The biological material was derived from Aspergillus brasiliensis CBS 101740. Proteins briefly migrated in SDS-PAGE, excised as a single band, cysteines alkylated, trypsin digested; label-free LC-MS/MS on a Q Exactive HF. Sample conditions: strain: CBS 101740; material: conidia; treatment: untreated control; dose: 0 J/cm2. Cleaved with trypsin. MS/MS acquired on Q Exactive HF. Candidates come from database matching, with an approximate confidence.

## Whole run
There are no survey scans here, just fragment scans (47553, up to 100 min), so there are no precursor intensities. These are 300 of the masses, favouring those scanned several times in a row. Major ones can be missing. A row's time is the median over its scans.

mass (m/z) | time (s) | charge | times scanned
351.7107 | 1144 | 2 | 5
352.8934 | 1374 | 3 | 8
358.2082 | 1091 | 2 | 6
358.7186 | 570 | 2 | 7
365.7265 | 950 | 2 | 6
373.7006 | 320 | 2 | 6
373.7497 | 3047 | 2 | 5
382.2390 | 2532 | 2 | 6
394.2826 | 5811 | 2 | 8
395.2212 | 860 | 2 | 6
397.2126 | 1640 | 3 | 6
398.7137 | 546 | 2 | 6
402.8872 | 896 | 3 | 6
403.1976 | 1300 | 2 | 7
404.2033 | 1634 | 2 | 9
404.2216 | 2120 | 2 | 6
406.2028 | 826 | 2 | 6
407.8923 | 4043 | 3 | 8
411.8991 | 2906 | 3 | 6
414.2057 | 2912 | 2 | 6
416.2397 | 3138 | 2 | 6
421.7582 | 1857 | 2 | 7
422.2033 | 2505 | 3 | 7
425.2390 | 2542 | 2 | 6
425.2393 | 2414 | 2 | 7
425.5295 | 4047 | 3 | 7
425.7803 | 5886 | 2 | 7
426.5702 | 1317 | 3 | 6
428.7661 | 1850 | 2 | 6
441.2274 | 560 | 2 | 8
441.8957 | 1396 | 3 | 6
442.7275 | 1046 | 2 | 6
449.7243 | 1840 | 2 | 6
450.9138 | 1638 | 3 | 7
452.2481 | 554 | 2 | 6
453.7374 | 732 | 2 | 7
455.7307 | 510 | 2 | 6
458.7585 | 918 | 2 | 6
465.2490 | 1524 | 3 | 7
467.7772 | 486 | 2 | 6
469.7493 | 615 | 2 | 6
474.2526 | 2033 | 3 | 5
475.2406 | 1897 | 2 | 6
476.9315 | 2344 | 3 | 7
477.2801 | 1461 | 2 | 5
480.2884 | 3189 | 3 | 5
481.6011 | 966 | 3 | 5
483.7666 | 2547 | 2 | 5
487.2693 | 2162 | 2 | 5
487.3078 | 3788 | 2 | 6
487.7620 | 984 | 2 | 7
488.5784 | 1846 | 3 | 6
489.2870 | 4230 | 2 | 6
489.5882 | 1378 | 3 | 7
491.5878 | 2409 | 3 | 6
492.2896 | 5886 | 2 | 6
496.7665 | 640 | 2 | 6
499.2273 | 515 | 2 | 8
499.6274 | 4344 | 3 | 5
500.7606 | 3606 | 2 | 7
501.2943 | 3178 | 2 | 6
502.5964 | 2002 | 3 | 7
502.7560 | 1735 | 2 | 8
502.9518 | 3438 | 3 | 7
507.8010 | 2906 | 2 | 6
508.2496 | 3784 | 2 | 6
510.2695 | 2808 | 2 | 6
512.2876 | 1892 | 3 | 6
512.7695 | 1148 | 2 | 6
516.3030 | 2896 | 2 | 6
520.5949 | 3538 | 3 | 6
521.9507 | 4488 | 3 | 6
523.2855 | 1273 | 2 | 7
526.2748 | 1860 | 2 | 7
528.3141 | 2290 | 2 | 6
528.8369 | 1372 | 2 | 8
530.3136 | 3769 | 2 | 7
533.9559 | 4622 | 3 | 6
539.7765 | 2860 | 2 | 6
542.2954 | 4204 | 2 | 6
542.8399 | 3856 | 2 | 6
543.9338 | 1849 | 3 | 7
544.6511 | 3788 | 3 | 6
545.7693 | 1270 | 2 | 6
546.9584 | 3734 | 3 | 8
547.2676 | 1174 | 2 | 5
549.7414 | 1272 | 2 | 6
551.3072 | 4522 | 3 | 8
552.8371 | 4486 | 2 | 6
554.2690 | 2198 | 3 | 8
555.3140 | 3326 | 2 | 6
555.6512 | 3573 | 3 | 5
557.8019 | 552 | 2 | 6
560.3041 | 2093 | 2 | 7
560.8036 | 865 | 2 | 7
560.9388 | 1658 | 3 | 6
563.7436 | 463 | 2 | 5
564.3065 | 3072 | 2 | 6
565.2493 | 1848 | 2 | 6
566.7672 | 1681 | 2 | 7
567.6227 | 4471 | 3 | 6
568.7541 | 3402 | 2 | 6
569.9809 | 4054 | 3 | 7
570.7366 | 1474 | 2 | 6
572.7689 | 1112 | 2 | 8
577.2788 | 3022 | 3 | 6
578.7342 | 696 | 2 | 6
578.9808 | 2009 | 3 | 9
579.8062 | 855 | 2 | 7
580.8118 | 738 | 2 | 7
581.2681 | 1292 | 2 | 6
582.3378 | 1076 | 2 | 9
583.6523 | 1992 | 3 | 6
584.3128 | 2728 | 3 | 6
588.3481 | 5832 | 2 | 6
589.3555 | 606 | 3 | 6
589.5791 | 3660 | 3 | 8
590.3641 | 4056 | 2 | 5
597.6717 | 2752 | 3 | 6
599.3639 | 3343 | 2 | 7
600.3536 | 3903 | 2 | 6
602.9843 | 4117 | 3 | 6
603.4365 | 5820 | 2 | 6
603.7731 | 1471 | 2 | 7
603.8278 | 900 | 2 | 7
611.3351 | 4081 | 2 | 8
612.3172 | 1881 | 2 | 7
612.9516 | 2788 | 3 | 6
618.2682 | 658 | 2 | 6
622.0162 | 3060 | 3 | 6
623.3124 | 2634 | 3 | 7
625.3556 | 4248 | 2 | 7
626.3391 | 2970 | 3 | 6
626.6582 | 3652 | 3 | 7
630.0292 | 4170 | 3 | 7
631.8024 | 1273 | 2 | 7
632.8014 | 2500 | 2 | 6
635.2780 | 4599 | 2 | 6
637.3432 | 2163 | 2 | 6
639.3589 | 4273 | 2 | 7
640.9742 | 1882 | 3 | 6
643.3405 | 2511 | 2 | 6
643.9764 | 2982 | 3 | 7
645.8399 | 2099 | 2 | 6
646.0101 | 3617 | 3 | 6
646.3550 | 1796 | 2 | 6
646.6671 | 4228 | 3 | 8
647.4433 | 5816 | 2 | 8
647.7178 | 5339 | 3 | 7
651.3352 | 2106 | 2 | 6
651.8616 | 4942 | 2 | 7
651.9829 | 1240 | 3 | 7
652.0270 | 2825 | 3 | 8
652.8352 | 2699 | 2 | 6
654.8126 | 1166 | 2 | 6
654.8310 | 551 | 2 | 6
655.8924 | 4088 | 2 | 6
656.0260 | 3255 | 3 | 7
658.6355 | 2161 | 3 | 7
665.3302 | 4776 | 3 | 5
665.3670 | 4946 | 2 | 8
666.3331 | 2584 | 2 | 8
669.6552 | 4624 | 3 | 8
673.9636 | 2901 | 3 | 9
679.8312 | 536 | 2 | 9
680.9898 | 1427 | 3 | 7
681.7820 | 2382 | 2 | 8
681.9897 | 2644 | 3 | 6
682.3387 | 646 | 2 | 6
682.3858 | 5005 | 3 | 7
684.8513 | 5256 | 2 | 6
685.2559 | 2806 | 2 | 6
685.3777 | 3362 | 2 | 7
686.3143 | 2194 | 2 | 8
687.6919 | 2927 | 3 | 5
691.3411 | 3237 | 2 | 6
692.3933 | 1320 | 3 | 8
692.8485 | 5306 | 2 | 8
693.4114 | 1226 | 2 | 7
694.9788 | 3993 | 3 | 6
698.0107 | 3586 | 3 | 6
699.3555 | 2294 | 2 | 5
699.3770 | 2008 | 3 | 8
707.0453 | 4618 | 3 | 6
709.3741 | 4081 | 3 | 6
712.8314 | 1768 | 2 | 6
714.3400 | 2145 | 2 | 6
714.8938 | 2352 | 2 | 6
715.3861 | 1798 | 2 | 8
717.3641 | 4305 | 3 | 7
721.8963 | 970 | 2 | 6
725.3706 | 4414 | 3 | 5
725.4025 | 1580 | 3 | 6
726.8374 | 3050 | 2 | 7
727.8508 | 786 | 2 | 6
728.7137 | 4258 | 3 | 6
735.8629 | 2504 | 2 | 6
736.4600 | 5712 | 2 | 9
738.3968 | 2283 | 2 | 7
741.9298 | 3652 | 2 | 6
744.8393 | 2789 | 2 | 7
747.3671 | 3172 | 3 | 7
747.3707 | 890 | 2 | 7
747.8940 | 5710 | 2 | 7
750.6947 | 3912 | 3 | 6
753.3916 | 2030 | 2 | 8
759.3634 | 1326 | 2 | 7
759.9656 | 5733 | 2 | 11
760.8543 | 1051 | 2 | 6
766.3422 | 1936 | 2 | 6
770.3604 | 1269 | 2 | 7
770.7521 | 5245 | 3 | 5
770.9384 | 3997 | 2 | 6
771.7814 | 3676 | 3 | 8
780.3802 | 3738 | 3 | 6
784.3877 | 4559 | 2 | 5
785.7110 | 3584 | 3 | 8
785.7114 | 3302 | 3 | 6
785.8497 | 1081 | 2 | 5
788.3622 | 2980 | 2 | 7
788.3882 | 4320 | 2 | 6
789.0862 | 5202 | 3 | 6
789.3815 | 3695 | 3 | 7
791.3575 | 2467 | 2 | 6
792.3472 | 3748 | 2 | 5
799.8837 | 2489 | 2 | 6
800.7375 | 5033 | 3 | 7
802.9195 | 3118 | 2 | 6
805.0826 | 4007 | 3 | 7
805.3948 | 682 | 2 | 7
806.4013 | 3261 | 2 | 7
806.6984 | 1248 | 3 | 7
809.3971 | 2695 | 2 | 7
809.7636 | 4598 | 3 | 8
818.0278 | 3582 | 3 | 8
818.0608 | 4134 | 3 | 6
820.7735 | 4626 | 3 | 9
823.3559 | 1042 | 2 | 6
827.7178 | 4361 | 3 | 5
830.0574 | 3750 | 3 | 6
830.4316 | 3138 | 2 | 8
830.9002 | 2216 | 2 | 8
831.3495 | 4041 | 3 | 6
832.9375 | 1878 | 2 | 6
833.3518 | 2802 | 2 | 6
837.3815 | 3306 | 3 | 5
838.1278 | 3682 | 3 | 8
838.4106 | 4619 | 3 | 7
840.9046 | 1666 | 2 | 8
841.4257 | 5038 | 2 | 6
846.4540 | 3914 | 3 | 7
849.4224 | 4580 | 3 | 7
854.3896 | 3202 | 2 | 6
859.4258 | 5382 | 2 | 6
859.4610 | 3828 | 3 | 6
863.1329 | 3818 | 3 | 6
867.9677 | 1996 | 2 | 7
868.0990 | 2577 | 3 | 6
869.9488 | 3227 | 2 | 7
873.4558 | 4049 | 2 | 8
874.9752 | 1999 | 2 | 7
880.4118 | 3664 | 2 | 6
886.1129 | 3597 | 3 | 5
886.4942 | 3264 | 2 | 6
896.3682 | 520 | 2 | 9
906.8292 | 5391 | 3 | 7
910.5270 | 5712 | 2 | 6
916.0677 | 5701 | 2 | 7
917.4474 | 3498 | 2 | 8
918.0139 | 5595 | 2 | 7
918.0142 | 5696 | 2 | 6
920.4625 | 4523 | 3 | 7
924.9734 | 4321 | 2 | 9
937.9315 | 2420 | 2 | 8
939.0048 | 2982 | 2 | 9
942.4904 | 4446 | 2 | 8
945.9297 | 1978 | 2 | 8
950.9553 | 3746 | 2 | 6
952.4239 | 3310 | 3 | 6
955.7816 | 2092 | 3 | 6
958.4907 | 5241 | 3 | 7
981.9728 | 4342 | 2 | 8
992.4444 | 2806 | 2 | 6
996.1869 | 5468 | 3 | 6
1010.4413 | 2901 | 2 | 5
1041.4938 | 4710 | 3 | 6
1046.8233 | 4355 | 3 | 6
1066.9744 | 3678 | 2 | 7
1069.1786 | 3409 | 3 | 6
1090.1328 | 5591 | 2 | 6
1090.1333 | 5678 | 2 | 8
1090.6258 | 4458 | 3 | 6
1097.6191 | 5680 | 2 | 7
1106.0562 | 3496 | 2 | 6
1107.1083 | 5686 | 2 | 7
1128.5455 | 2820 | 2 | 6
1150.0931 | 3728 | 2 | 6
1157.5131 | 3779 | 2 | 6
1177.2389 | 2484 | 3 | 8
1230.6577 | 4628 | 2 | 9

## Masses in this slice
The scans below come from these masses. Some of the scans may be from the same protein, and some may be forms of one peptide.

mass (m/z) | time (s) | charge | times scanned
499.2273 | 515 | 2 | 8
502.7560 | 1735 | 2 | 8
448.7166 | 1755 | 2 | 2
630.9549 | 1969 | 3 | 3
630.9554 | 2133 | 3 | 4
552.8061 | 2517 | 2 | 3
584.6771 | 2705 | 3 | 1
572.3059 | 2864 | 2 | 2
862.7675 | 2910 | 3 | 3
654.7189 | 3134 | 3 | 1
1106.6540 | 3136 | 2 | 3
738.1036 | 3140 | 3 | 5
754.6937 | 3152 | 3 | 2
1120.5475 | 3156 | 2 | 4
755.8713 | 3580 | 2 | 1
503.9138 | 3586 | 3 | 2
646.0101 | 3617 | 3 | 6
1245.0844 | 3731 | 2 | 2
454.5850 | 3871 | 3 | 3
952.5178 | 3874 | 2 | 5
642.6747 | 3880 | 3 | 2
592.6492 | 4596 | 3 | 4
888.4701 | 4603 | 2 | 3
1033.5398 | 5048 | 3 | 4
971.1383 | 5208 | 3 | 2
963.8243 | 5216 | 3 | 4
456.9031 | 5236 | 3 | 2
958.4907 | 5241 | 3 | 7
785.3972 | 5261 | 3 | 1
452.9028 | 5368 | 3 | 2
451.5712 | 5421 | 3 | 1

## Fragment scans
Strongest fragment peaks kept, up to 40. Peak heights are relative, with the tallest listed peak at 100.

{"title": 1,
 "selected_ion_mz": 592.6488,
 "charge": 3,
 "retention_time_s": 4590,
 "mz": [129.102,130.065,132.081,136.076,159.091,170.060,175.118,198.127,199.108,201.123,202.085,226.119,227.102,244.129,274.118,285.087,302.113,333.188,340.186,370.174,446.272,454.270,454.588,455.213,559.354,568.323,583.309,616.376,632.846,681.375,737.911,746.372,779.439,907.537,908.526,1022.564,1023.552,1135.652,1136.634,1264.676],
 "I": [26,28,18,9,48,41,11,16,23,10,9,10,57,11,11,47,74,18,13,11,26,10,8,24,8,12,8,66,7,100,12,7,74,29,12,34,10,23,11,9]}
Shortlist:
1) WDIPELDKYGIISAR - high, 99%
From: Phosphatidylserine decarboxylase (ASPBRDRAFT_49221, A0A1L9U396)
Fragment ions: imm Y at 136.076 | imm W at 159.091 | y1 at 175.118 | int. PE-28 at 199.108 | int. IS at 201.123 | int. PE at 227.102 | int. DK at 244.129 | a2 at 274.118 | b2 at 302.113 | y3 at 333.188 | int. IPE at 340.186 | y4 at 446.272 | y8(2+) at 454.270 | y12(3+) at 454.588 | int. DIPE at 455.213 | y5 at 559.354 | y10(2+) at 568.323 | int. PELDK at 583.309 | y6 at 616.376 | y11(2+) at 632.846 | y12(2+) at 681.375 | y13(2+) at 737.911 | int. PELDKY at 746.372 | y7 at 779.439 | y8 at 907.537 | y9 at 1022.564 | y10 at 1135.652 | y11 at 1264.676

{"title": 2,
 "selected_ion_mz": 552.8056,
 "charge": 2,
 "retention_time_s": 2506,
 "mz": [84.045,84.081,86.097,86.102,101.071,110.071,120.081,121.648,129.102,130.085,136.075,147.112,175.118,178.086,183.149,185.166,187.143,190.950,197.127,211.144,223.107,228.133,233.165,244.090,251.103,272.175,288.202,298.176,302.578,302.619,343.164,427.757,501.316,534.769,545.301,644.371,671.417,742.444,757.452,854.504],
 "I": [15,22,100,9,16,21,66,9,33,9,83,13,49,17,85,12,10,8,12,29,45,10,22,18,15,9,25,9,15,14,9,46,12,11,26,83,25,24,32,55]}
Shortlist:
1) YSPIVQELR - high, 99%
From: Phosphatidylserine decarboxylase (ASPBRDRAFT_49221, A0A1L9U396)
Fragment ions: imm E-18 at 84.045 | imm L/I at 86.097 | imm Q at 101.071 | imm Y at 136.075 | y1 at 175.118 | int. PI-28 at 183.149 | int. PI at 211.144 | a2 at 223.107 | int. VQ at 228.133 | b2 at 251.103 | y2 at 288.202 | int. SPI at 298.176 | y7(2+) at 427.757 | y4 at 545.301 | y5 at 644.371 | y6 at 757.452 | y7 at 854.504

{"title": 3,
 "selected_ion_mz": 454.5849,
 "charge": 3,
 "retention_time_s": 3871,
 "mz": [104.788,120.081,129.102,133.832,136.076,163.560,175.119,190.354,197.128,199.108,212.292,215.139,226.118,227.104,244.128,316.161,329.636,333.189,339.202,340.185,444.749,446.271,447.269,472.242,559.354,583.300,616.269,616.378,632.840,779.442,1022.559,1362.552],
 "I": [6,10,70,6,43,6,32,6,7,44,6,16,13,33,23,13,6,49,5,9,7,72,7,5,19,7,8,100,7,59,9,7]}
Relative to scan 1, the neutral mass is about 414.19 Da lighter. The peaks in common include that scan's y1, y3, y4, y5, y6, y7, y9 and y11(2+).
Shortlist:
1) PELDKYGIISAR - high, 99%
From: Phosphatidylserine decarboxylase (ASPBRDRAFT_49221, A0A1L9U396)
Fragment ions: imm Y at 136.076 | y1 at 175.119 | a2 at 199.108 | b2 at 227.104 | int. DK at 244.128 | y3-17 at 316.161 | y3 at 333.189 | b3 at 340.185 | y4 at 446.271 | y5 at 559.354 | b5 at 583.300 | y6 at 616.378 | y11(2+) at 632.840 | y7 at 779.442 | y9 at 1022.559

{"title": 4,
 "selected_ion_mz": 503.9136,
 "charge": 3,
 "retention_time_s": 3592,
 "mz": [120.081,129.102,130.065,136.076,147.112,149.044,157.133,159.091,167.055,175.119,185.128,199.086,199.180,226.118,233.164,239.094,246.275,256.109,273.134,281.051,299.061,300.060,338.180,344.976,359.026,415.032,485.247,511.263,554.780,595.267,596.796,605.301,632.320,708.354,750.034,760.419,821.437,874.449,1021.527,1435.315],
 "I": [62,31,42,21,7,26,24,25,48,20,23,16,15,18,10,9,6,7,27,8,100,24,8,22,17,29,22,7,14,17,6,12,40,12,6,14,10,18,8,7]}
Shortlist:
1) NWTSFNKFFYR - high, 99%
From: Phosphatidylserine decarboxylase (ASPBRDRAFT_49221, A0A1L9U396)
Fragment ions: imm F at 120.081 | imm Y at 136.076 | imm W at 159.091 | y1 at 175.119 | a2 at 273.134 | y2 at 338.180 | y3 at 485.247 | y7(2+) at 511.263 | y8(2+) at 554.780 | y9-17(2+) at 596.796 | y9(2+) at 605.301 | y4 at 632.320 | y5 at 760.419 | y6 at 874.449 | y7 at 1021.527

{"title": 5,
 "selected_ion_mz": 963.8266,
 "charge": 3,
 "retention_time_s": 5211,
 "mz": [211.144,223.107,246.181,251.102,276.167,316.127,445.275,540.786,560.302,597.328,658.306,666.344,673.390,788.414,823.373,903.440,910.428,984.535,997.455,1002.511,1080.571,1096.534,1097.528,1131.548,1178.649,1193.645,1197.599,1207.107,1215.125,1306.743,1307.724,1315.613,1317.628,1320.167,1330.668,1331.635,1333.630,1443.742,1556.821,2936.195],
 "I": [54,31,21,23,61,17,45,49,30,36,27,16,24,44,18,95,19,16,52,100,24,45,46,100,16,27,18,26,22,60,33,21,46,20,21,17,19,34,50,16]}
Shortlist:
1) YSPIVQELRDELLW[+15.9949]EVDDLDQAVK - fairly high, 90%
From: Phosphatidylserine decarboxylase (ASPBRDRAFT_49221, A0A1L9U396)
Fragment ions: int. PI at 211.144 | a2 at 223.107 | y2 at 246.181 | b2 at 251.102 | y4 at 445.275 | b5 at 560.302 | y11-18(2+) at 658.306 | y6 at 673.390 | y7 at 788.414 | y8 at 903.440 | y9 at 1002.511 | y10 at 1131.548 | y20(2+) at 1215.125 | y11-18 at 1315.613 | y22(2+) at 1320.167 | b11 at 1330.668 | y11 at 1333.630 | b12 at 1443.742 | b13 at 1556.821

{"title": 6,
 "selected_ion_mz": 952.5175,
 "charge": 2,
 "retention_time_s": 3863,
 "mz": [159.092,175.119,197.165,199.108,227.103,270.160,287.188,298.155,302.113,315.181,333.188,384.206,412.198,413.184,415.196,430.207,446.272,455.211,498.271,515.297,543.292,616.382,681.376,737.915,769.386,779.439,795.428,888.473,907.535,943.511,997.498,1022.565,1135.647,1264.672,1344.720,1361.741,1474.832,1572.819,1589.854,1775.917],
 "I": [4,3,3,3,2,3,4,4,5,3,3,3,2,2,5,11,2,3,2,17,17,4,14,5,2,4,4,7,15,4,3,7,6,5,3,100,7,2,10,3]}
Against scan 1, this peptide measures about 128.10 Da heavier. Shared peaks include scan 1's y4, y6, y7, y8, y9, y10, y12(2+) and y13(2+). Shifted by that mass: scan 1's b2 to 430.207 (b3 here).
Shortlist:
1) KWDIPELDKYGIISAR - high, 99%
From: Phosphatidylserine decarboxylase (ASPBRDRAFT_49221, A0A1L9U396)
Fragment ions: imm W at 159.092 | y1 at 175.119 | int. PE-28 at 199.108 | int. PE at 227.103 | a2 at 287.188 | b2-17 at 298.155 | int. WD at 302.113 | b2 at 315.181 | y3 at 333.188 | b3-18 at 412.198 | b3-17 at 413.184 | int. WDI at 415.196 | b3 at 430.207 | y4 at 446.272 | int. DIPE at 455.211 | a4 at 515.297 | b4 at 543.292 | y6 at 616.382 | y12(2+) at 681.376 | y13(2+) at 737.915 | b6 at 769.386 | y7 at 779.439 | y14(2+) at 795.428 | y15(2+) at 888.473 | y8 at 907.535 | p-18(2+) at 943.511 | b8 at 997.498 | y9 at 1022.565 | y10 at 1135.647 | y12-17 at 1344.720 | y12 at 1361.741 | y13 at 1474.832 | y14-17 at 1572.819 | y14 at 1589.854 | y15 at 1775.917

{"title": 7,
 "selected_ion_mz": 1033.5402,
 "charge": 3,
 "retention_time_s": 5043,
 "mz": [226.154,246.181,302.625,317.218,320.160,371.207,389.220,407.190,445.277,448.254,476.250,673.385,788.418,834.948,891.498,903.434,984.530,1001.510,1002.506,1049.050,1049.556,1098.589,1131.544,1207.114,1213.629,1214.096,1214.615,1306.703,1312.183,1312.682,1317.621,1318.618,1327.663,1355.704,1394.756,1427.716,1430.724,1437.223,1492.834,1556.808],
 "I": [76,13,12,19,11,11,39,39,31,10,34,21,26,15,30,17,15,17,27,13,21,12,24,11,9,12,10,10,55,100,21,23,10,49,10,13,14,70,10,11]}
Relative to scan 5, this peptide measures about 209.14 Da heavier. Shared peaks include scan 5's y2, y4, y6, y7, y8, y9 and y10.
Shortlist:
1) PKYSPIVQELRDELLWEVDDLDQAVK - high, 99%
From: Phosphatidylserine decarboxylase (ASPBRDRAFT_49221, A0A1L9U396)
Fragment ions: b2 at 226.154 | y2 at 246.181 | y3 at 317.218 | b3-18 at 371.207 | b3 at 389.220 | y4 at 445.277 | b8-18(2+) at 448.254 | b4 at 476.250 | y6 at 673.385 | y7 at 788.418 | b14(2+) at 834.948 | b15(2+) at 891.498 | y8 at 903.434 | b16(2+) at 984.530 | y9 at 1002.506 | b17(2+) at 1049.050 | b17(2+)+i at 1049.556 | b18(2+) at 1098.589 | y10 at 1131.544 | y20(2+) at 1207.114 | b20(2+) at 1213.629 | y22(2+) at 1312.183 | y22(2+)+i at 1312.682 | y11 at 1317.621 | y11+i at 1318.618 | b22(2+) at 1327.663 | y23(2+) at 1355.704 | y12 at 1430.724 | y24(2+) at 1437.223

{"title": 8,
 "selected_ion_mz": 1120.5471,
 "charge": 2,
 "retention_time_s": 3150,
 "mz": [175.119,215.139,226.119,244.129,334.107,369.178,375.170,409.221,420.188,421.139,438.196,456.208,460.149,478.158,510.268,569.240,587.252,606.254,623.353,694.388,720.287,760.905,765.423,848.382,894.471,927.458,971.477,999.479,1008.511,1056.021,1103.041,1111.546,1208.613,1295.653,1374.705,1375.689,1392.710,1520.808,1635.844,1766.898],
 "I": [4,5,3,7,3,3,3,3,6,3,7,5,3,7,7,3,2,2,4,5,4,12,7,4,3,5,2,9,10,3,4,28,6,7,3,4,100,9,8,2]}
Shortlist:
1) EIGSSMDKPSSINEAAITSFR - high, 99%
From: Phosphatidylserine decarboxylase (ASPBRDRAFT_49221, A0A1L9U396)
Fragment ions: y1 at 175.119 | a2 at 215.139 | int. DK at 244.129 | int. SMD at 334.107 | b4-18 at 369.178 | int. MDK at 375.170 | y3 at 409.221 | int. SSMD at 421.139 | b5-18 at 456.208 | y4 at 510.268 | b6-18 at 587.252 | y5 at 623.353 | y6 at 694.388 | b7 at 720.287 | y14(2+) at 760.905 | y7 at 765.423 | b8 at 848.382 | y8 at 894.471 | y17(2+) at 927.458 | y19(2+) at 999.479 | y9 at 1008.511 | y20(2+) at 1056.021 | p-18(2+) at 1111.546 | y11 at 1208.613 | y12 at 1295.653 | y13-18 at 1374.705 | y13-17 at 1375.689 | y13 at 1392.710 | y14 at 1520.808 | y15 at 1635.844 | y16 at 1766.898

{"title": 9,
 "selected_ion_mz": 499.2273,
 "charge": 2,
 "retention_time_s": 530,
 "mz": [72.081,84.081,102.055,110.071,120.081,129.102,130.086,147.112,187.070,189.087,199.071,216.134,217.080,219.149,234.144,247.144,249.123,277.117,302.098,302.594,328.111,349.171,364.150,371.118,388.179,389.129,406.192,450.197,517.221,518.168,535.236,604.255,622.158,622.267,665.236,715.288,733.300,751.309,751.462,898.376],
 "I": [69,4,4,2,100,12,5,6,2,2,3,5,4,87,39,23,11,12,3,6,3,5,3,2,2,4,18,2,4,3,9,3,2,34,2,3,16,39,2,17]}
Shortlist:
1) VFESEGDSK - high, 99%
From: Phosphatidylserine decarboxylase (ASPBRDRAFT_49221, A0A1L9U396)
Fragment ions: imm V at 72.081 | imm K-17 at 84.081 | imm E at 102.055 | imm F at 120.081 | y1-18 at 129.102 | y1-17 at 130.086 | y1 at 147.112 | int. EG at 187.070 | int. ES-28 at 189.087 | int. ES-18 at 199.071 | y2-18 at 216.134 | int. ES at 217.080 | a2 at 219.149 | y2 at 234.144 | b2 at 247.144 | int. FE-28 at 249.123 | int. FE at 277.117 | int. EGD at 302.098 | y3 at 349.171 | int. FES at 364.150 | y4-18 at 388.179 | int. SEGD at 389.129 | y4 at 406.192 | y5-18 at 517.221 | y5 at 535.236 | y6-18 at 604.255 | y6 at 622.267 | y7-18 at 733.300 | y7 at 751.309 | y8 at 898.376

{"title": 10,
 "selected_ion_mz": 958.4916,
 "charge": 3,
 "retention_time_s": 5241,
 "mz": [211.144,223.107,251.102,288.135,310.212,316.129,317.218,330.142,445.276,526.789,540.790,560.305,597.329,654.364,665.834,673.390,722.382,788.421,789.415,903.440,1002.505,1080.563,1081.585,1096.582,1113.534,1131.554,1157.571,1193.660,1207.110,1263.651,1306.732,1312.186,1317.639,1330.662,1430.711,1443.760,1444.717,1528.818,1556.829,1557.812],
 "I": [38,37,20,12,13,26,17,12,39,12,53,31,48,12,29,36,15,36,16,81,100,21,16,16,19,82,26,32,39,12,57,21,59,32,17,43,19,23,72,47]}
Against scan 5, the neutral mass is about 16.01 Da lighter. Recurring here: that scan's b12, b13, y4, y6, y7, y8, y9 and y10. Moved by the same mass, divided by the ion's charge: that scan's y11 to 1317.639, y20(2+) to 1207.110, y22(2+) to 1312.186.
Shortlist:
1) YSPIVQELRDELLWEVDDLDQAVK - high, 99%
From: Phosphatidylserine decarboxylase (ASPBRDRAFT_49221, A0A1L9U396)
Fragment ions: int. PI at 211.144 | a2 at 223.107 | b2 at 251.102 | int. WE-28 at 288.135 | int. PIV at 310.212 | int. WE at 316.129 | y3 at 317.218 | b3-18 at 330.142 | y4 at 445.276 | b5 at 560.305 | b11(2+) at 665.834 | y6 at 673.390 | b12(2+) at 722.382 | y7 at 788.421 | y8 at 903.440 | y9 at 1002.505 | y10-18 at 1113.534 | y10 at 1131.554 | b19(2+) at 1157.571 | y20(2+) at 1207.110 | y21(2+) at 1263.651 | y22(2+) at 1312.186 | y11 at 1317.639 | b11 at 1330.662 | y12 at 1430.711 | b12 at 1443.760 | b13 at 1556.829

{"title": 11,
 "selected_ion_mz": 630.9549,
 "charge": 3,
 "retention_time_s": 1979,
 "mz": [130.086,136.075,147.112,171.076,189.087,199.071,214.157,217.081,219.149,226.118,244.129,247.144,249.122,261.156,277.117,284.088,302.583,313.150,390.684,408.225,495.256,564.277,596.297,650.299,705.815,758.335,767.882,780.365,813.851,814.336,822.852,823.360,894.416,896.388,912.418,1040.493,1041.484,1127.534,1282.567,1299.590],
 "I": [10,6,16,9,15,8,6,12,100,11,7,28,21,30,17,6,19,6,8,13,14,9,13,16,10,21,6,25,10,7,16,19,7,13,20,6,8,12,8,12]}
Against scan 9, this peptide measures about 893.40 Da heavier. Shared peaks include that scan's b2 and y1. Shifted by that mass: scan 9's y2 to 1127.534 (y9 here), y4 to 1299.590 (y11 here).
Shortlist:
1) VFESEGDSKNW[+15.9949]TSFNK - medium, 75%
From: Phosphatidylserine decarboxylase (ASPBRDRAFT_49221, A0A1L9U396), if the peptide is right
Fragment ions: y1-17 at 130.086 | y1 at 147.112 | int. TS-18 at 171.076 | int. TS at 189.087 | int. ES-18 at 199.071 | int. ES at 217.081 | a2 at 219.149 | y2-17 at 244.129 | b2 at 247.144 | int. FE-28 at 249.122 | y2 at 261.156 | int. FE at 277.117 | y6-18(2+) at 390.684 | y3 at 408.225 | y4 at 495.256 | y9(2+) at 564.277 | y5 at 596.297 | y11(2+) at 650.299 | y12-18(2+) at 705.815 | y13(2+) at 758.335 | y6-18 at 780.365 | y14-18(2+) at 813.851 | y14-17(2+) at 814.336 | y14(2+) at 822.852 | y14(2+)+i at 823.360 | y7-18 at 894.416 | y15(2+) at 896.388 | y7 at 912.418 | y9 at 1127.534 | y11-17 at 1282.567 | y11 at 1299.590

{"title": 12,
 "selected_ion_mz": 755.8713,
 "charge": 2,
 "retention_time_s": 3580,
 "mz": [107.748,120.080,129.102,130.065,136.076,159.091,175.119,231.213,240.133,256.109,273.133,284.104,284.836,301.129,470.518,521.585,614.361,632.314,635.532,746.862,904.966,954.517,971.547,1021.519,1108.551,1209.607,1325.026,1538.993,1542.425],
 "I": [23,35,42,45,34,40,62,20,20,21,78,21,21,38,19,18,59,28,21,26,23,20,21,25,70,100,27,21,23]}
Shortlist:
1) NWTSFNKFFYR as its M+1 isotope - high, 99%
From: Phosphatidylserine decarboxylase (ASPBRDRAFT_49221, A0A1L9U396)
Fragment ions: imm F at 120.080 | imm Y at 136.076 | imm W at 159.091 | y1 at 175.119 | a2 at 273.133 | b2-17 at 284.104 | b2 at 301.129 | y4 at 632.314 | p-17(2+) at 746.862 | y7 at 1021.519 | y8 at 1108.551 | y9 at 1209.607

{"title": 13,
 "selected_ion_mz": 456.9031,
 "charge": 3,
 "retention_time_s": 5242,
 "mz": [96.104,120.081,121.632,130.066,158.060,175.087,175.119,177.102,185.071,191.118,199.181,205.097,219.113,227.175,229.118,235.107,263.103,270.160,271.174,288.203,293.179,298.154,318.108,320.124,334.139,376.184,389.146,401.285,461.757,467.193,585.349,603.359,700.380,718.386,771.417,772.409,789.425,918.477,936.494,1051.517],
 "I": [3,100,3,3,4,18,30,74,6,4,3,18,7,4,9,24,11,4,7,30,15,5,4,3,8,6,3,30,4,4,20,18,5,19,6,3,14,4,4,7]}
Shortlist:
1) GFLDFADW[+15.9949]LIR - fairly high, 90%
From: Phosphatidylserine decarboxylase (ASPBRDRAFT_49221, A0A1L9U396)
Fragment ions: imm F at 120.081 | y1 at 175.119 | a2 at 177.102 | int. FA-28 at 191.118 | int. LI-28 at 199.181 | b2 at 205.097 | int. FA at 219.113 | int. LI at 227.175 | int. LD at 229.118 | int. DF-28 at 235.107 | int. DF at 263.103 | y2-17 at 271.174 | y2 at 288.203 | int. DW[+15.9949] at 318.108 | int. DFA at 334.139 | int. FLD at 376.184 | int. ADW[+15.9949] at 389.146 | y3 at 401.285 | y4-18 at 585.349 | y4 at 603.359 | y5-18 at 700.380 | y5 at 718.386 | y6-18 at 771.417 | y6 at 789.425 | y7-18 at 918.477 | y7 at 936.494 | y8 at 1051.517

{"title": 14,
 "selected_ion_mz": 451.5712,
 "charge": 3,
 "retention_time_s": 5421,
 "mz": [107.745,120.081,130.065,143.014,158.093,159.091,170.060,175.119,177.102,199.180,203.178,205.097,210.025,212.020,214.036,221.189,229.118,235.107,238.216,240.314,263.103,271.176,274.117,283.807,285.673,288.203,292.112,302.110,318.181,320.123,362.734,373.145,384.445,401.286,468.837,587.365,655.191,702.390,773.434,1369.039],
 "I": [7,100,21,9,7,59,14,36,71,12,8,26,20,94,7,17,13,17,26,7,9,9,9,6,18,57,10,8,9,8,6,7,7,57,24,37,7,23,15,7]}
Relative to scan 13, this peptide measures about 16.00 Da lighter. Recurring here: scan 13's b2, y1, y2 and y3. Moved by the same mass: scan 13's y4 to 587.365, y5 to 702.390, y6 to 773.434.
Shortlist:
1) GFLDFADWLIR - high, 99%
From: Phosphatidylserine decarboxylase (ASPBRDRAFT_49221, A0A1L9U396)
Fragment ions: imm F at 120.081 | y1-17 at 158.093 | imm W at 159.091 | y1 at 175.119 | a2 at 177.102 | b2 at 205.097 | int. LD at 229.118 | int. DF-28 at 235.107 | int. DF at 263.103 | y2-17 at 271.176 | y4-17(2+) at 285.673 | y2 at 288.203 | b3 at 318.181 | y3 at 401.286 | y4 at 587.365 | y5 at 702.390 | y6 at 773.434

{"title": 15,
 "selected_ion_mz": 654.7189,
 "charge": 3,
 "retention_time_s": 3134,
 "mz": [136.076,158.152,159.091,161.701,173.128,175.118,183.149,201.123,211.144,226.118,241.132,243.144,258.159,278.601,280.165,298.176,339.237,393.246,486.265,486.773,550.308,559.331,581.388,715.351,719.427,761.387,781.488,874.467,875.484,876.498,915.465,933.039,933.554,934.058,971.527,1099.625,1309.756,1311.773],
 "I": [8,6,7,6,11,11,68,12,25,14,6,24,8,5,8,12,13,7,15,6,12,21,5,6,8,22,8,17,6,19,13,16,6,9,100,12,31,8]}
Shortlist:
1) PLSINKPLKPLSDWVVR - high, 99%
From: Phosphatidylserine decarboxylase (ASPBRDRAFT_49221, A0A1L9U396)
Fragment ions: imm W at 159.091 | int. LS-28 at 173.128 | y1 at 175.118 | a2 at 183.149 | int. LS at 201.123 | b2 at 211.144 | int. NK at 243.144 | b3-18 at 280.165 | b3 at 298.176 | int. KPL at 339.237 | b4-18 at 393.246 | y8(2+) at 486.265 | y9(2+) at 550.308 | y4 at 559.331 | y12(2+) at 719.427 | y6 at 761.387 | y7 at 874.467 | y15(2+) at 876.498 | y16(2+) at 933.039 | y8 at 971.527 | y9 at 1099.625 | y11 at 1309.756

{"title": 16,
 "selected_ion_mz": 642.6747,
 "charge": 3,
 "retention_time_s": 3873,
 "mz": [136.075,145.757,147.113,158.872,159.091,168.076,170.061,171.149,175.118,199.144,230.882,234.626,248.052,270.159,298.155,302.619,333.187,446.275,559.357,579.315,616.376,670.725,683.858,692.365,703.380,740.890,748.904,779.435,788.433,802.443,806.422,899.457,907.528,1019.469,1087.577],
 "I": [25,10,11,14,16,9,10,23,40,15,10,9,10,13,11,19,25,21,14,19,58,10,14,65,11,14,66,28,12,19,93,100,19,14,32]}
Relative to scan 6, this peptide measures about 21.98 Da heavier. Recurring here: scan 6's y1, y3, y4, y6, y7 and y8. Moved by the same mass, divided by the ion's charge: that scan's b8 to 1019.469, y12(2+) to 692.365, y13(2+) to 748.904, y14(2+) to 806.422, y15(2+) to 899.457.
Shortlist:
1) KWDIPELDKYGIISAR plus a sodium ion in place of a proton (+21.982 Da), site not determined - fairly high, 90%
From: Phosphatidylserine decarboxylase (ASPBRDRAFT_49221, A0A1L9U396)
Fragment ions: imm Y at 136.075 | imm W at 159.091 | y1 at 175.118 | b2-17 at 298.155 | y3 at 333.187 | y4 at 446.275 | y5 at 559.357 | y10(2+) at 579.315 | y6 at 616.376 | y12-17(2+) at 683.858 | y12(2+) at 692.365 | b12(2+) at 740.890 | y13(2+) at 748.904 | y7 at 779.435 | y14(2+) at 806.422 | y15(2+) at 899.457 | y8 at 907.528 | b8 at 1019.469

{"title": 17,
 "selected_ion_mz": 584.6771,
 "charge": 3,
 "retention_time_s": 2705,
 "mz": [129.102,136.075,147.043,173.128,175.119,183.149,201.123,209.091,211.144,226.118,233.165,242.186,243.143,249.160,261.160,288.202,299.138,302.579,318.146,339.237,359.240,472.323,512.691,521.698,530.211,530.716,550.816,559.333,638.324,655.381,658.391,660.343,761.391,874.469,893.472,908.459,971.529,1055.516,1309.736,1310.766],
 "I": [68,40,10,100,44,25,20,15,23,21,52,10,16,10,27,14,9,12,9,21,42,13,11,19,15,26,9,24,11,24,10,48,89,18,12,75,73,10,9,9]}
Relative to scan 15, this peptide measures about 210.13 Da lighter. The peaks in common include that scan's y1, y4, y6, y7 and y8.
Shortlist:
1) SINKPLKPLSDWVVR - high, 99%
From: Phosphatidylserine decarboxylase (ASPBRDRAFT_49221, A0A1L9U396)
Fragment ions: a2 at 173.128 | y1 at 175.119 | b2 at 201.123 | int. KPL at 339.237 | y4 at 559.333 | y11(2+) at 655.381 | y6 at 761.391 | y7 at 874.469 | y8 at 971.529

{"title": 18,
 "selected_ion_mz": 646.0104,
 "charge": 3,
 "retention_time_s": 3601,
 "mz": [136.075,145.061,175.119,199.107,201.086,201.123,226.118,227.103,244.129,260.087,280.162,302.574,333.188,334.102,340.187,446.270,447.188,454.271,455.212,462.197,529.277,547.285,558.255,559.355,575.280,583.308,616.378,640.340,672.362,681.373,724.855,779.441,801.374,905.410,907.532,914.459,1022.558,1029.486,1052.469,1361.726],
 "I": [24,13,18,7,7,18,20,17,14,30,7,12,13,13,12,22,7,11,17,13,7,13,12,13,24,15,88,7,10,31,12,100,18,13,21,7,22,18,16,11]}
Against scan 6, the neutral mass is about 31.99 Da heavier. The peaks in common include that scan's y3, y4, y6, y7, y8, y9, y12 and y12(2+). Shifted by that mass: scan 6's b3 to 462.197, b4 to 575.280, b6 to 801.374, b8 to 1029.486.
Shortlist:
1) KW[+31.9898]DIPELDKYGIISAR - fairly high, 85%
From: Phosphatidylserine decarboxylase (ASPBRDRAFT_49221, A0A1L9U396)
Fragment ions: imm Y at 136.075 | y1 at 175.119 | int. PE-28 at 199.107 | int. IS at 201.123 | int. PE at 227.103 | int. DK at 244.129 | y3 at 333.188 | int. W[+31.9898]D at 334.102 | int. IPE at 340.187 | y4 at 446.270 | int. W[+31.9898]DI at 447.188 | y8(2+) at 454.271 | int. DIPE at 455.212 | b3 at 462.197 | a4 at 547.285 | b4-17 at 558.255 | y5 at 559.355 | b4 at 575.280 | int. PELDK at 583.308 | y6 at 616.378 | p-17(3+) at 640.340 | y12-18(2+) at 672.362 | y12(2+) at 681.373 | y7 at 779.441 | b6 at 801.374 | y8 at 907.532 | b7 at 914.459 | y9 at 1022.558 | b8 at 1029.486 | y12 at 1361.726

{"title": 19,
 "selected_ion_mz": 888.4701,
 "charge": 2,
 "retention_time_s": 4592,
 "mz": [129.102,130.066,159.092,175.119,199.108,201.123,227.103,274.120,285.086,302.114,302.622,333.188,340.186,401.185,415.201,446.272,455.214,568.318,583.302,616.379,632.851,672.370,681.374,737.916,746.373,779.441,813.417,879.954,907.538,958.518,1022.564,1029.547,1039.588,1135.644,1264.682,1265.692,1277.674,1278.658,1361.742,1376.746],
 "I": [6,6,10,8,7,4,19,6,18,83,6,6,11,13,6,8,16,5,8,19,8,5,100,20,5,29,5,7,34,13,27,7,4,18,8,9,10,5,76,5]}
The same neutral mass as scan 1, in a different charge state and at about the same time. Recurring here: scan 1's y7, y8, y9, y10, y11, y11(2+), y12(2+) and y13(2+).
Shortlist:
1) WDIPELDKYGIISAR - high, 99%
From: Phosphatidylserine decarboxylase (ASPBRDRAFT_49221, A0A1L9U396)
Fragment ions: imm W at 159.092 | y1 at 175.119 | int. PE-28 at 199.108 | int. IS at 201.123 | int. PE at 227.103 | a2 at 274.120 | b2 at 302.114 | y3 at 333.188 | int. IPE at 340.186 | b3 at 415.201 | y4 at 446.272 | int. DIPE at 455.214 | y6 at 616.379 | y11(2+) at 632.851 | y12-18(2+) at 672.370 | y12(2+) at 681.374 | y13(2+) at 737.916 | int. PELDKY at 746.373 | y7 at 779.441 | p-17(2+) at 879.954 | y8 at 907.538 | y9 at 1022.564 | y10 at 1135.644 | y11 at 1264.682 | y11+i at 1265.692 | y12 at 1361.742

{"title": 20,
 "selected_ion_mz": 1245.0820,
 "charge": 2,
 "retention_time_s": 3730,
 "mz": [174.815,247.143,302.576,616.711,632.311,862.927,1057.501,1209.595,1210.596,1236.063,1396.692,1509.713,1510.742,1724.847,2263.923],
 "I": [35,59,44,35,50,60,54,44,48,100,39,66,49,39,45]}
Shortlist:
1) VFESEGDSKNWTSFNKFFYR as its M+1 isotope - fairly high, 90%
From: Phosphatidylserine decarboxylase (ASPBRDRAFT_49221, A0A1L9U396)
Fragment ions: b2 at 247.143 | y4 at 632.311 | y13(2+) at 862.927 | y9 at 1209.595 | y9+i at 1210.596 | p-17(2+) at 1236.063 | y11 at 1509.713 | y13 at 1724.847

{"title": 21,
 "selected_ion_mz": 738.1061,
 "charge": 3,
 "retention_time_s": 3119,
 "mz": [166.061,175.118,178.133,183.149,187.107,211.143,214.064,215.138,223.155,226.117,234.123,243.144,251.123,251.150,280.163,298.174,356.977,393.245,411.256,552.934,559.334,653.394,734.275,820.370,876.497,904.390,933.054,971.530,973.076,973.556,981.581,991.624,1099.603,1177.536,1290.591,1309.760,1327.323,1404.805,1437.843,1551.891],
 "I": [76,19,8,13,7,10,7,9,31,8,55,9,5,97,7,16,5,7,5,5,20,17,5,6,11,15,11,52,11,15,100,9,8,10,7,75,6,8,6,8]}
Relative to scan 15, this peptide measures about 250.16 Da heavier. Shared peaks include scan 15's y1, y4, y8, y11 and y16(2+).
Shortlist:
1) IHPLSINKPLKPLSDWVVR - high, 99%
From: Phosphatidylserine decarboxylase (ASPBRDRAFT_49221, A0A1L9U396)
Fragment ions: y1 at 175.118 | int. PL-28 at 183.149 | int. PL at 211.143 | a2 at 223.155 | int. NK at 243.144 | b2 at 251.150 | int. PLS-18 at 280.163 | int. PLS at 298.174 | int. PLSI at 411.256 | y4 at 559.334 | int. PLSINK at 653.394 | y16(2+) at 933.054 | y8 at 971.530 | y17-17(2+) at 973.076 | y17(2+) at 981.581 | y11 at 1309.760 | y12 at 1437.843 | y13 at 1551.891

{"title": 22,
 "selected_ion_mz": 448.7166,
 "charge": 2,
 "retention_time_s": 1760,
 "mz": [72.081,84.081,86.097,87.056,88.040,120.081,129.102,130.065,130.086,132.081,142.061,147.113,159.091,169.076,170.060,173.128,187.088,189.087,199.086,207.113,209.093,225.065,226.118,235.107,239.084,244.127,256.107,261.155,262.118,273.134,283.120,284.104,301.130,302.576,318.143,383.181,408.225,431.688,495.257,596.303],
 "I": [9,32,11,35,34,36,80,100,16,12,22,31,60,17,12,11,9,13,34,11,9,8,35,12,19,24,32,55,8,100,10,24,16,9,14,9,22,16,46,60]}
Shortlist:
1) NWTSFNK - high, 99%
From: Phosphatidylserine decarboxylase (ASPBRDRAFT_49221, A0A1L9U396)
Fragment ions: imm K-17 at 84.081 | a1 at 87.056 | imm F at 120.081 | y1-18 at 129.102 | y1-17 at 130.086 | y1 at 147.113 | imm W at 159.091 | int. TS at 189.087 | int. SF-28 at 207.113 | int. SF at 235.107 | y2-17 at 244.127 | y2 at 261.155 | int. FN at 262.118 | a2 at 273.134 | b2-18 at 283.120 | b2-17 at 284.104 | b2 at 301.130 | y6-17(2+) at 383.181 | y3 at 408.225 | y4 at 495.257 | y5 at 596.303

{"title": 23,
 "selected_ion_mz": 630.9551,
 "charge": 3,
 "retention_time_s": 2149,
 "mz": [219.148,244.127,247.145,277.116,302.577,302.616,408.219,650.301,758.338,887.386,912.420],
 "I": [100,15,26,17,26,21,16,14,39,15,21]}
Shortlist:
1) VFESEGDSKNW[+15.9949]TSFNK - very low, 35%
From: Phosphatidylserine decarboxylase (ASPBRDRAFT_49221, A0A1L9U396), if the peptide is right
Fragment ions: a2 at 219.148 | y2-17 at 244.127 | b2 at 247.145 | int. FE at 277.116 | y3 at 408.219 | y11(2+) at 650.301 | y13(2+) at 758.338 | y15-18(2+) at 887.386 | y7 at 912.420

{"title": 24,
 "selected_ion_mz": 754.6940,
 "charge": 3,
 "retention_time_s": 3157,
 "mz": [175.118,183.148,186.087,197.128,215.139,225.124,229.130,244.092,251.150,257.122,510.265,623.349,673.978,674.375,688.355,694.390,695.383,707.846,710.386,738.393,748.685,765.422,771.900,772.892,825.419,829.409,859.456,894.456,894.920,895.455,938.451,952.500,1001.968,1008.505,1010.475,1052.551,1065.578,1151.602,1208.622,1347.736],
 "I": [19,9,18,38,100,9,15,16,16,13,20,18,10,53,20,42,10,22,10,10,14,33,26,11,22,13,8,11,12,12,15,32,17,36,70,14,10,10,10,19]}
Shortlist: not identified

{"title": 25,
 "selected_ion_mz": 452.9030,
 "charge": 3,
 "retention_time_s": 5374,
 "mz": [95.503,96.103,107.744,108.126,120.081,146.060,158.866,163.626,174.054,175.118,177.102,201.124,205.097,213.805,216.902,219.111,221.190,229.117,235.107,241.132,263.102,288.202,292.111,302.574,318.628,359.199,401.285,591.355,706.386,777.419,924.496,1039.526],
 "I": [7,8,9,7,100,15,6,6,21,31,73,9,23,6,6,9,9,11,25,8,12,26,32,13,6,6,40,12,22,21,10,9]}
Against scan 14, this peptide measures about 4.00 Da heavier. Recurring here: scan 14's b2, y1, y2 and y3. Moved by the same mass: scan 14's y4 to 591.355, y5 to 706.386, y6 to 777.419.
Shortlist:
1) GFLDFADW[+3.9949]LIR - fairly high, 90%
From: Phosphatidylserine decarboxylase (ASPBRDRAFT_49221, A0A1L9U396)
Fragment ions: imm F at 120.081 | y1 at 175.118 | a2 at 177.102 | int. LD-28 at 201.124 | b2 at 205.097 | int. FA at 219.111 | int. LD at 229.117 | int. DF-28 at 235.107 | int. DF at 263.102 | y2 at 288.202 | y3 at 401.285 | y4 at 591.355 | y5 at 706.386 | y6 at 777.419 | y7 at 924.496 | y8 at 1039.526

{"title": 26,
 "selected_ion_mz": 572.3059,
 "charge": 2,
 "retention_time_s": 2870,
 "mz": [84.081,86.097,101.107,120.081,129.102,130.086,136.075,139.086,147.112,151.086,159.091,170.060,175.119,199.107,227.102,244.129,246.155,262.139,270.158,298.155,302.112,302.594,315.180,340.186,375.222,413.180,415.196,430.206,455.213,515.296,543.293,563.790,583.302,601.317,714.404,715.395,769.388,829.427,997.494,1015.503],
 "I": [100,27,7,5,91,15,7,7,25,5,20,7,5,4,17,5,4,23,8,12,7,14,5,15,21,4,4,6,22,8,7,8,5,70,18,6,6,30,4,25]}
Compared with scan 6, this peptide measures about 760.42 Da lighter. Shared peaks include that scan's b2, b3, b4, b6 and b8. Moved by the same mass: scan 6's y8 to 147.112 (y1 here), y9 to 262.139 (y2 here), y10 to 375.222 (y3 here), y12 to 601.317 (y5 here), y13 to 714.404 (y6 here).
Shortlist:
1) KWDIPELDK - high, 99%
From: Phosphatidylserine decarboxylase (ASPBRDRAFT_49221, A0A1L9U396)
Fragment ions: imm K-17 at 84.081 | imm L/I at 86.097 | a1 at 101.107 | y1-18 at 129.102 | y1-17 at 130.086 | y1 at 147.112 | imm W at 159.091 | int. PE-28 at 199.107 | int. PE at 227.102 | y2-18 at 244.129 | y2 at 262.139 | b2-17 at 298.155 | int. WD at 302.112 | b2 at 315.180 | int. IPE at 340.186 | y3 at 375.222 | b3-17 at 413.180 | int. WDI at 415.196 | b3 at 430.206 | int. DIPE at 455.213 | a4 at 515.296 | b4 at 543.293 | p-17(2+) at 563.790 | y5-18 at 583.302 | y5 at 601.317 | y6 at 714.404 | b6 at 769.388 | y7 at 829.427 | b8 at 997.494 | y8 at 1015.503

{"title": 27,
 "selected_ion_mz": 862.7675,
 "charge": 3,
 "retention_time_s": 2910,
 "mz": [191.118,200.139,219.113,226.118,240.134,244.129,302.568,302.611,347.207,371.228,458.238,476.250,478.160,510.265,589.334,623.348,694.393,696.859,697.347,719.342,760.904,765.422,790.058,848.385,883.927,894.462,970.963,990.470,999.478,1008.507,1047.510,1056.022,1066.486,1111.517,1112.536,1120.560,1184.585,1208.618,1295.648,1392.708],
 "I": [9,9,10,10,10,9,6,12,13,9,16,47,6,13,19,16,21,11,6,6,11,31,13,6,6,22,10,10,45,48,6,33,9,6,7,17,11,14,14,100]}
Compared with scan 8, this peptide measures about 346.20 Da heavier. Shared peaks include scan 8's y8, y9, y11, y12, y13, y14(2+), y19(2+) and y20(2+). Moved by the same mass: scan 8's b7 to 1066.486 (b10 here).
Shortlist:
1) FAKEIGSSMDKPSSINEAAITSFR - high, 99%
From: Phosphatidylserine decarboxylase (ASPBRDRAFT_49221, A0A1L9U396)
Fragment ions: a2 at 191.118 | int. AK at 200.139 | b2 at 219.113 | int. DK at 244.129 | b3 at 347.207 | int. KEI at 371.228 | b4-18 at 458.238 | b4 at 476.250 | y4 at 510.265 | b5 at 589.334 | y5 at 623.348 | y6 at 694.393 | y13(2+) at 696.859 | y14(2+) at 760.904 | y7 at 765.422 | y22(3+) at 790.058 | y16(2+) at 883.927 | y8 at 894.462 | y18(2+) at 970.963 | y19-18(2+) at 990.470 | y19(2+) at 999.478 | y9 at 1008.507 | y20-17(2+) at 1047.510 | y20(2+) at 1056.022 | b10 at 1066.486 | y21(2+) at 1120.560 | y22(2+) at 1184.585 | y11 at 1208.618 | y12 at 1295.648 | y13 at 1392.708

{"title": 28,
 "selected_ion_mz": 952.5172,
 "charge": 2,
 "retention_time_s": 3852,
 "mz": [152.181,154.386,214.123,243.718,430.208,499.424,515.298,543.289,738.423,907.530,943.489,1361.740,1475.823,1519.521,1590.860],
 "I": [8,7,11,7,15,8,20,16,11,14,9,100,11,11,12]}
The same precursor as scan 6 and at about the same time. Shared peaks include scan 6's b3, b4, y8 and y12.
Shortlist:
1) KWDIPELDKYGIISAR - low, 60%
From: Phosphatidylserine decarboxylase (ASPBRDRAFT_49221, A0A1L9U396), if the peptide is right
Fragment ions: b3 at 430.208 | a4 at 515.298 | b4 at 543.289 | y8 at 907.530 | y12 at 1361.740

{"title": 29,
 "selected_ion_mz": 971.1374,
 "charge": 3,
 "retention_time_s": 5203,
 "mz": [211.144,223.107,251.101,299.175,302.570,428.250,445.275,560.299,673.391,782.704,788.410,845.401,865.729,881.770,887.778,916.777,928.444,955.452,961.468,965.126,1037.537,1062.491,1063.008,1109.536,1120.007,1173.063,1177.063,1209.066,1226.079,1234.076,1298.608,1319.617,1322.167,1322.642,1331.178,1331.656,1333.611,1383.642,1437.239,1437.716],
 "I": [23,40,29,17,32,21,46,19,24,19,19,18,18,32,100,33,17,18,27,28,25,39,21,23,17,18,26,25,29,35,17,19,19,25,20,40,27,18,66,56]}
Shortlist:
1) YSPIVQELRDELLWEVDDLDQAVK and a calcium ion in place of two protons (+37.947 Da), position not fixed by the fragments - low, 40%
From: Phosphatidylserine decarboxylase (ASPBRDRAFT_49221, A0A1L9U396), if the peptide is right
Fragment ions: a2 at 223.107 | b2 at 251.101 | y4-17 at 428.250 | y4 at 445.275 | b5 at 560.299 | y6 at 673.391 | y7 at 788.410 | y23(3+) at 916.777 | b15(2+) at 955.452 | p-18(3+) at 965.126 | b17(2+) at 1062.491 | b18(2+) at 1120.007 | y20(2+) at 1226.079 | b20(2+) at 1234.076 | y22-18(2+) at 1322.167 | y22-17(2+) at 1322.642 | b22(2+) at 1333.611

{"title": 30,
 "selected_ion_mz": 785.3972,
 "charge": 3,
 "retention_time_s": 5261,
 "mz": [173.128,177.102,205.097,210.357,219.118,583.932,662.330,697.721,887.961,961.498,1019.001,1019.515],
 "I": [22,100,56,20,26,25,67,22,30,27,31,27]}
Shortlist:
1) GFLDFADW[+15.9949]LIRGWVPTESTK - very low, 20%
2) GFLDFADWLIRGW[+15.9949]VPTESTK - very low, 20%
Positional isomers that this scan does not fully resolve.
From: Phosphatidylserine decarboxylase (ASPBRDRAFT_49221, A0A1L9U396), if the peptide is right
Fragment ions for the leading candidate: a2 at 177.102 | b2 at 205.097 | y6 at 662.330 | y15(2+) at 887.961 | y16(2+) at 961.498 | y17(2+) at 1019.001

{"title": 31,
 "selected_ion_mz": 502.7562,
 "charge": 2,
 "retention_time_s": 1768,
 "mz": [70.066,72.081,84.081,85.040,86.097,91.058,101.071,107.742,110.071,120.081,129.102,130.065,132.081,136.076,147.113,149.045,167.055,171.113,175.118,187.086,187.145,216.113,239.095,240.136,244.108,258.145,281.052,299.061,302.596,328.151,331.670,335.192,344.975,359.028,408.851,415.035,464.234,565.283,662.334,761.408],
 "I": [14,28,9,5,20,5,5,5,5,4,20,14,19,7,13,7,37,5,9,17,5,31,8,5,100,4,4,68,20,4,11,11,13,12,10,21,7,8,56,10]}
Shortlist:
1) GWVPTESTK - high, 99%
From: Phosphatidylserine decarboxylase (ASPBRDRAFT_49221, A0A1L9U396)
Fragment ions: imm P at 70.066 | imm V at 72.081 | imm K-17 at 84.081 | y1-18 at 129.102 | y1 at 147.113 | a2 at 216.113 | b2 at 244.108 | int. PTE at 328.151 | y6(2+) at 331.670 | y3 at 335.192 | y4 at 464.234 | y5 at 565.283 | y6 at 662.334 | y7 at 761.408

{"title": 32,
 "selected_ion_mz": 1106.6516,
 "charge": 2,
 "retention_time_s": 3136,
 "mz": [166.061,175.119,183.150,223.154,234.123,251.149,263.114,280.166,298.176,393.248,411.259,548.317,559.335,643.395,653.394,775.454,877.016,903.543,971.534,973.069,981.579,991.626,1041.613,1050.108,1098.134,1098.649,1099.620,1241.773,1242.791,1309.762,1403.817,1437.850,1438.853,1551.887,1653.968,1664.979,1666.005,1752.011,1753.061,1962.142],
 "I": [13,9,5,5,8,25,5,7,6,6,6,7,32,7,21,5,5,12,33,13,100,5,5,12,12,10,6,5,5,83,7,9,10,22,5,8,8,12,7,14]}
Same neutral mass as scan 21, in a different charge state and at about the same time. Recurring here: that scan's b2, y1, y4, y8, y11, y12, y13 and y17(2+).
Shortlist:
1) IHPLSINKPLKPLSDWVVR - high, 99%
From: Phosphatidylserine decarboxylase (ASPBRDRAFT_49221, A0A1L9U396)
Fragment ions: y1 at 175.119 | a2 at 223.154 | b2 at 251.149 | int. PLS-18 at 280.166 | int. PLS at 298.176 | int. PLSI at 411.259 | b5 at 548.317 | y4 at 559.335 | b6-18 at 643.395 | int. PLSINK at 653.394 | b7 at 775.454 | b8 at 903.543 | y8 at 971.534 | y17-17(2+) at 973.069 | y17(2+) at 981.579 | y18(2+) at 1050.108 | p-17(2+) at 1098.134 | y9 at 1099.620 | b11 at 1241.773 | y11 at 1309.762 | y12 at 1437.850 | y12+i at 1438.853 | y13 at 1551.887 | b15 at 1653.968 | y14 at 1664.979 | y15 at 1752.011 | y17 at 1962.142

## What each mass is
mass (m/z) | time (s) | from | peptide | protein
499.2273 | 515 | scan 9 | VFESEGDSK | Phosphatidylserine decarboxylase (A0A1L9U396)
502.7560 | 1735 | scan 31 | GWVPTESTK | Phosphatidylserine decarboxylase (A0A1L9U396)
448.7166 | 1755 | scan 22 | NWTSFNK | Phosphatidylserine decarboxylase (A0A1L9U396)
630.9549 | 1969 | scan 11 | VFESEGDSKNW[+15.9949]TSFNK (uncertain) | Phosphatidylserine decarboxylase (A0A1L9U396), if the peptide is right
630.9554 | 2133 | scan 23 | VFESEGDSKNW[+15.9949]TSFNK (only a guess) | Phosphatidylserine decarboxylase (A0A1L9U396), if the peptide is right
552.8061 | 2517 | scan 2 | YSPIVQELR | Phosphatidylserine decarboxylase (A0A1L9U396)
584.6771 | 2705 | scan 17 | SINKPLKPLSDWVVR | Phosphatidylserine decarboxylase (A0A1L9U396)
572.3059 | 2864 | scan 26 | KWDIPELDK | Phosphatidylserine decarboxylase (A0A1L9U396)
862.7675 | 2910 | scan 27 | FAKEIGSSMDKPSSINEAAITSFR | Phosphatidylserine decarboxylase (A0A1L9U396)
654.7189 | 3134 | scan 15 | PLSINKPLKPLSDWVVR | Phosphatidylserine decarboxylase (A0A1L9U396)
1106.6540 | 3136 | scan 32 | IHPLSINKPLKPLSDWVVR | Phosphatidylserine decarboxylase (A0A1L9U396)
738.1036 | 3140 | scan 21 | IHPLSINKPLKPLSDWVVR | Phosphatidylserine decarboxylase (A0A1L9U396)
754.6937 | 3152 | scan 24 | not assigned | -
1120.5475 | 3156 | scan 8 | EIGSSMDKPSSINEAAITSFR | Phosphatidylserine decarboxylase (A0A1L9U396)
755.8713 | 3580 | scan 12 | NWTSFNKFFYR as its M+1 isotope | Phosphatidylserine decarboxylase (A0A1L9U396)
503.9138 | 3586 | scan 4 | NWTSFNKFFYR | Phosphatidylserine decarboxylase (A0A1L9U396)
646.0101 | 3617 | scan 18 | KW[+31.9898]DIPELDKYGIISAR | Phosphatidylserine decarboxylase (A0A1L9U396)
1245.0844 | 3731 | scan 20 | VFESEGDSKNWTSFNKFFYR as its M+1 isotope | Phosphatidylserine decarboxylase (A0A1L9U396)
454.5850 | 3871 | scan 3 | PELDKYGIISAR | Phosphatidylserine decarboxylase (A0A1L9U396)
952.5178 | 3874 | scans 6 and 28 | KWDIPELDKYGIISAR | Phosphatidylserine decarboxylase (A0A1L9U396)
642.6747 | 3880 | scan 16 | KWDIPELDKYGIISAR and a sodium ion in place of a proton (+21.982 Da), position not fixed by the fragments | Phosphatidylserine decarboxylase (A0A1L9U396)
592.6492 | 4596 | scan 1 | WDIPELDKYGIISAR | Phosphatidylserine decarboxylase (A0A1L9U396)
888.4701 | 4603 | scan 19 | WDIPELDKYGIISAR | Phosphatidylserine decarboxylase (A0A1L9U396)
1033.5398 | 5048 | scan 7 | PKYSPIVQELRDELLWEVDDLDQAVK | Phosphatidylserine decarboxylase (A0A1L9U396)
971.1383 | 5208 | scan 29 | YSPIVQELRDELLWEVDDLDQAVK and a calcium ion in place of two protons (+37.947 Da), position not fixed by the fragments (only a guess) | Phosphatidylserine decarboxylase (A0A1L9U396), if the peptide is right
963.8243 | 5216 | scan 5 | YSPIVQELRDELLW[+15.9949]EVDDLDQAVK | Phosphatidylserine decarboxylase (A0A1L9U396)
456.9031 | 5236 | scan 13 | GFLDFADW[+15.9949]LIR | Phosphatidylserine decarboxylase (A0A1L9U396)
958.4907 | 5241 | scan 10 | YSPIVQELRDELLWEVDDLDQAVK | Phosphatidylserine decarboxylase (A0A1L9U396)
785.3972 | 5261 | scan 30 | GFLDFADW[+15.9949]LIRGWVPTESTK (only a guess) | Phosphatidylserine decarboxylase (A0A1L9U396), if the peptide is right
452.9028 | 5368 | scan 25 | GFLDFADW[+3.9949]LIR | Phosphatidylserine decarboxylase (A0A1L9U396)
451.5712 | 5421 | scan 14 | GFLDFADWLIR | Phosphatidylserine decarboxylase (A0A1L9U396)

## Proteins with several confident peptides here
- Scans 1, 2, 3, 4, 5, 6, 7, 8, 9, 10, 12, 13, 14, 15, 16, 17, 18, 19, 20, 21, 22, 25, 26, 27, 31 and 32: 18 peptides of Phosphatidylserine decarboxylase (ASPBRDRAFT_49221, A0A1L9U396). These scans cover residues 2-27, 31-66, 93-135 and 142-161 of its 437 residues. Scans 11, 23, 28, 29 and 30 may belong here too.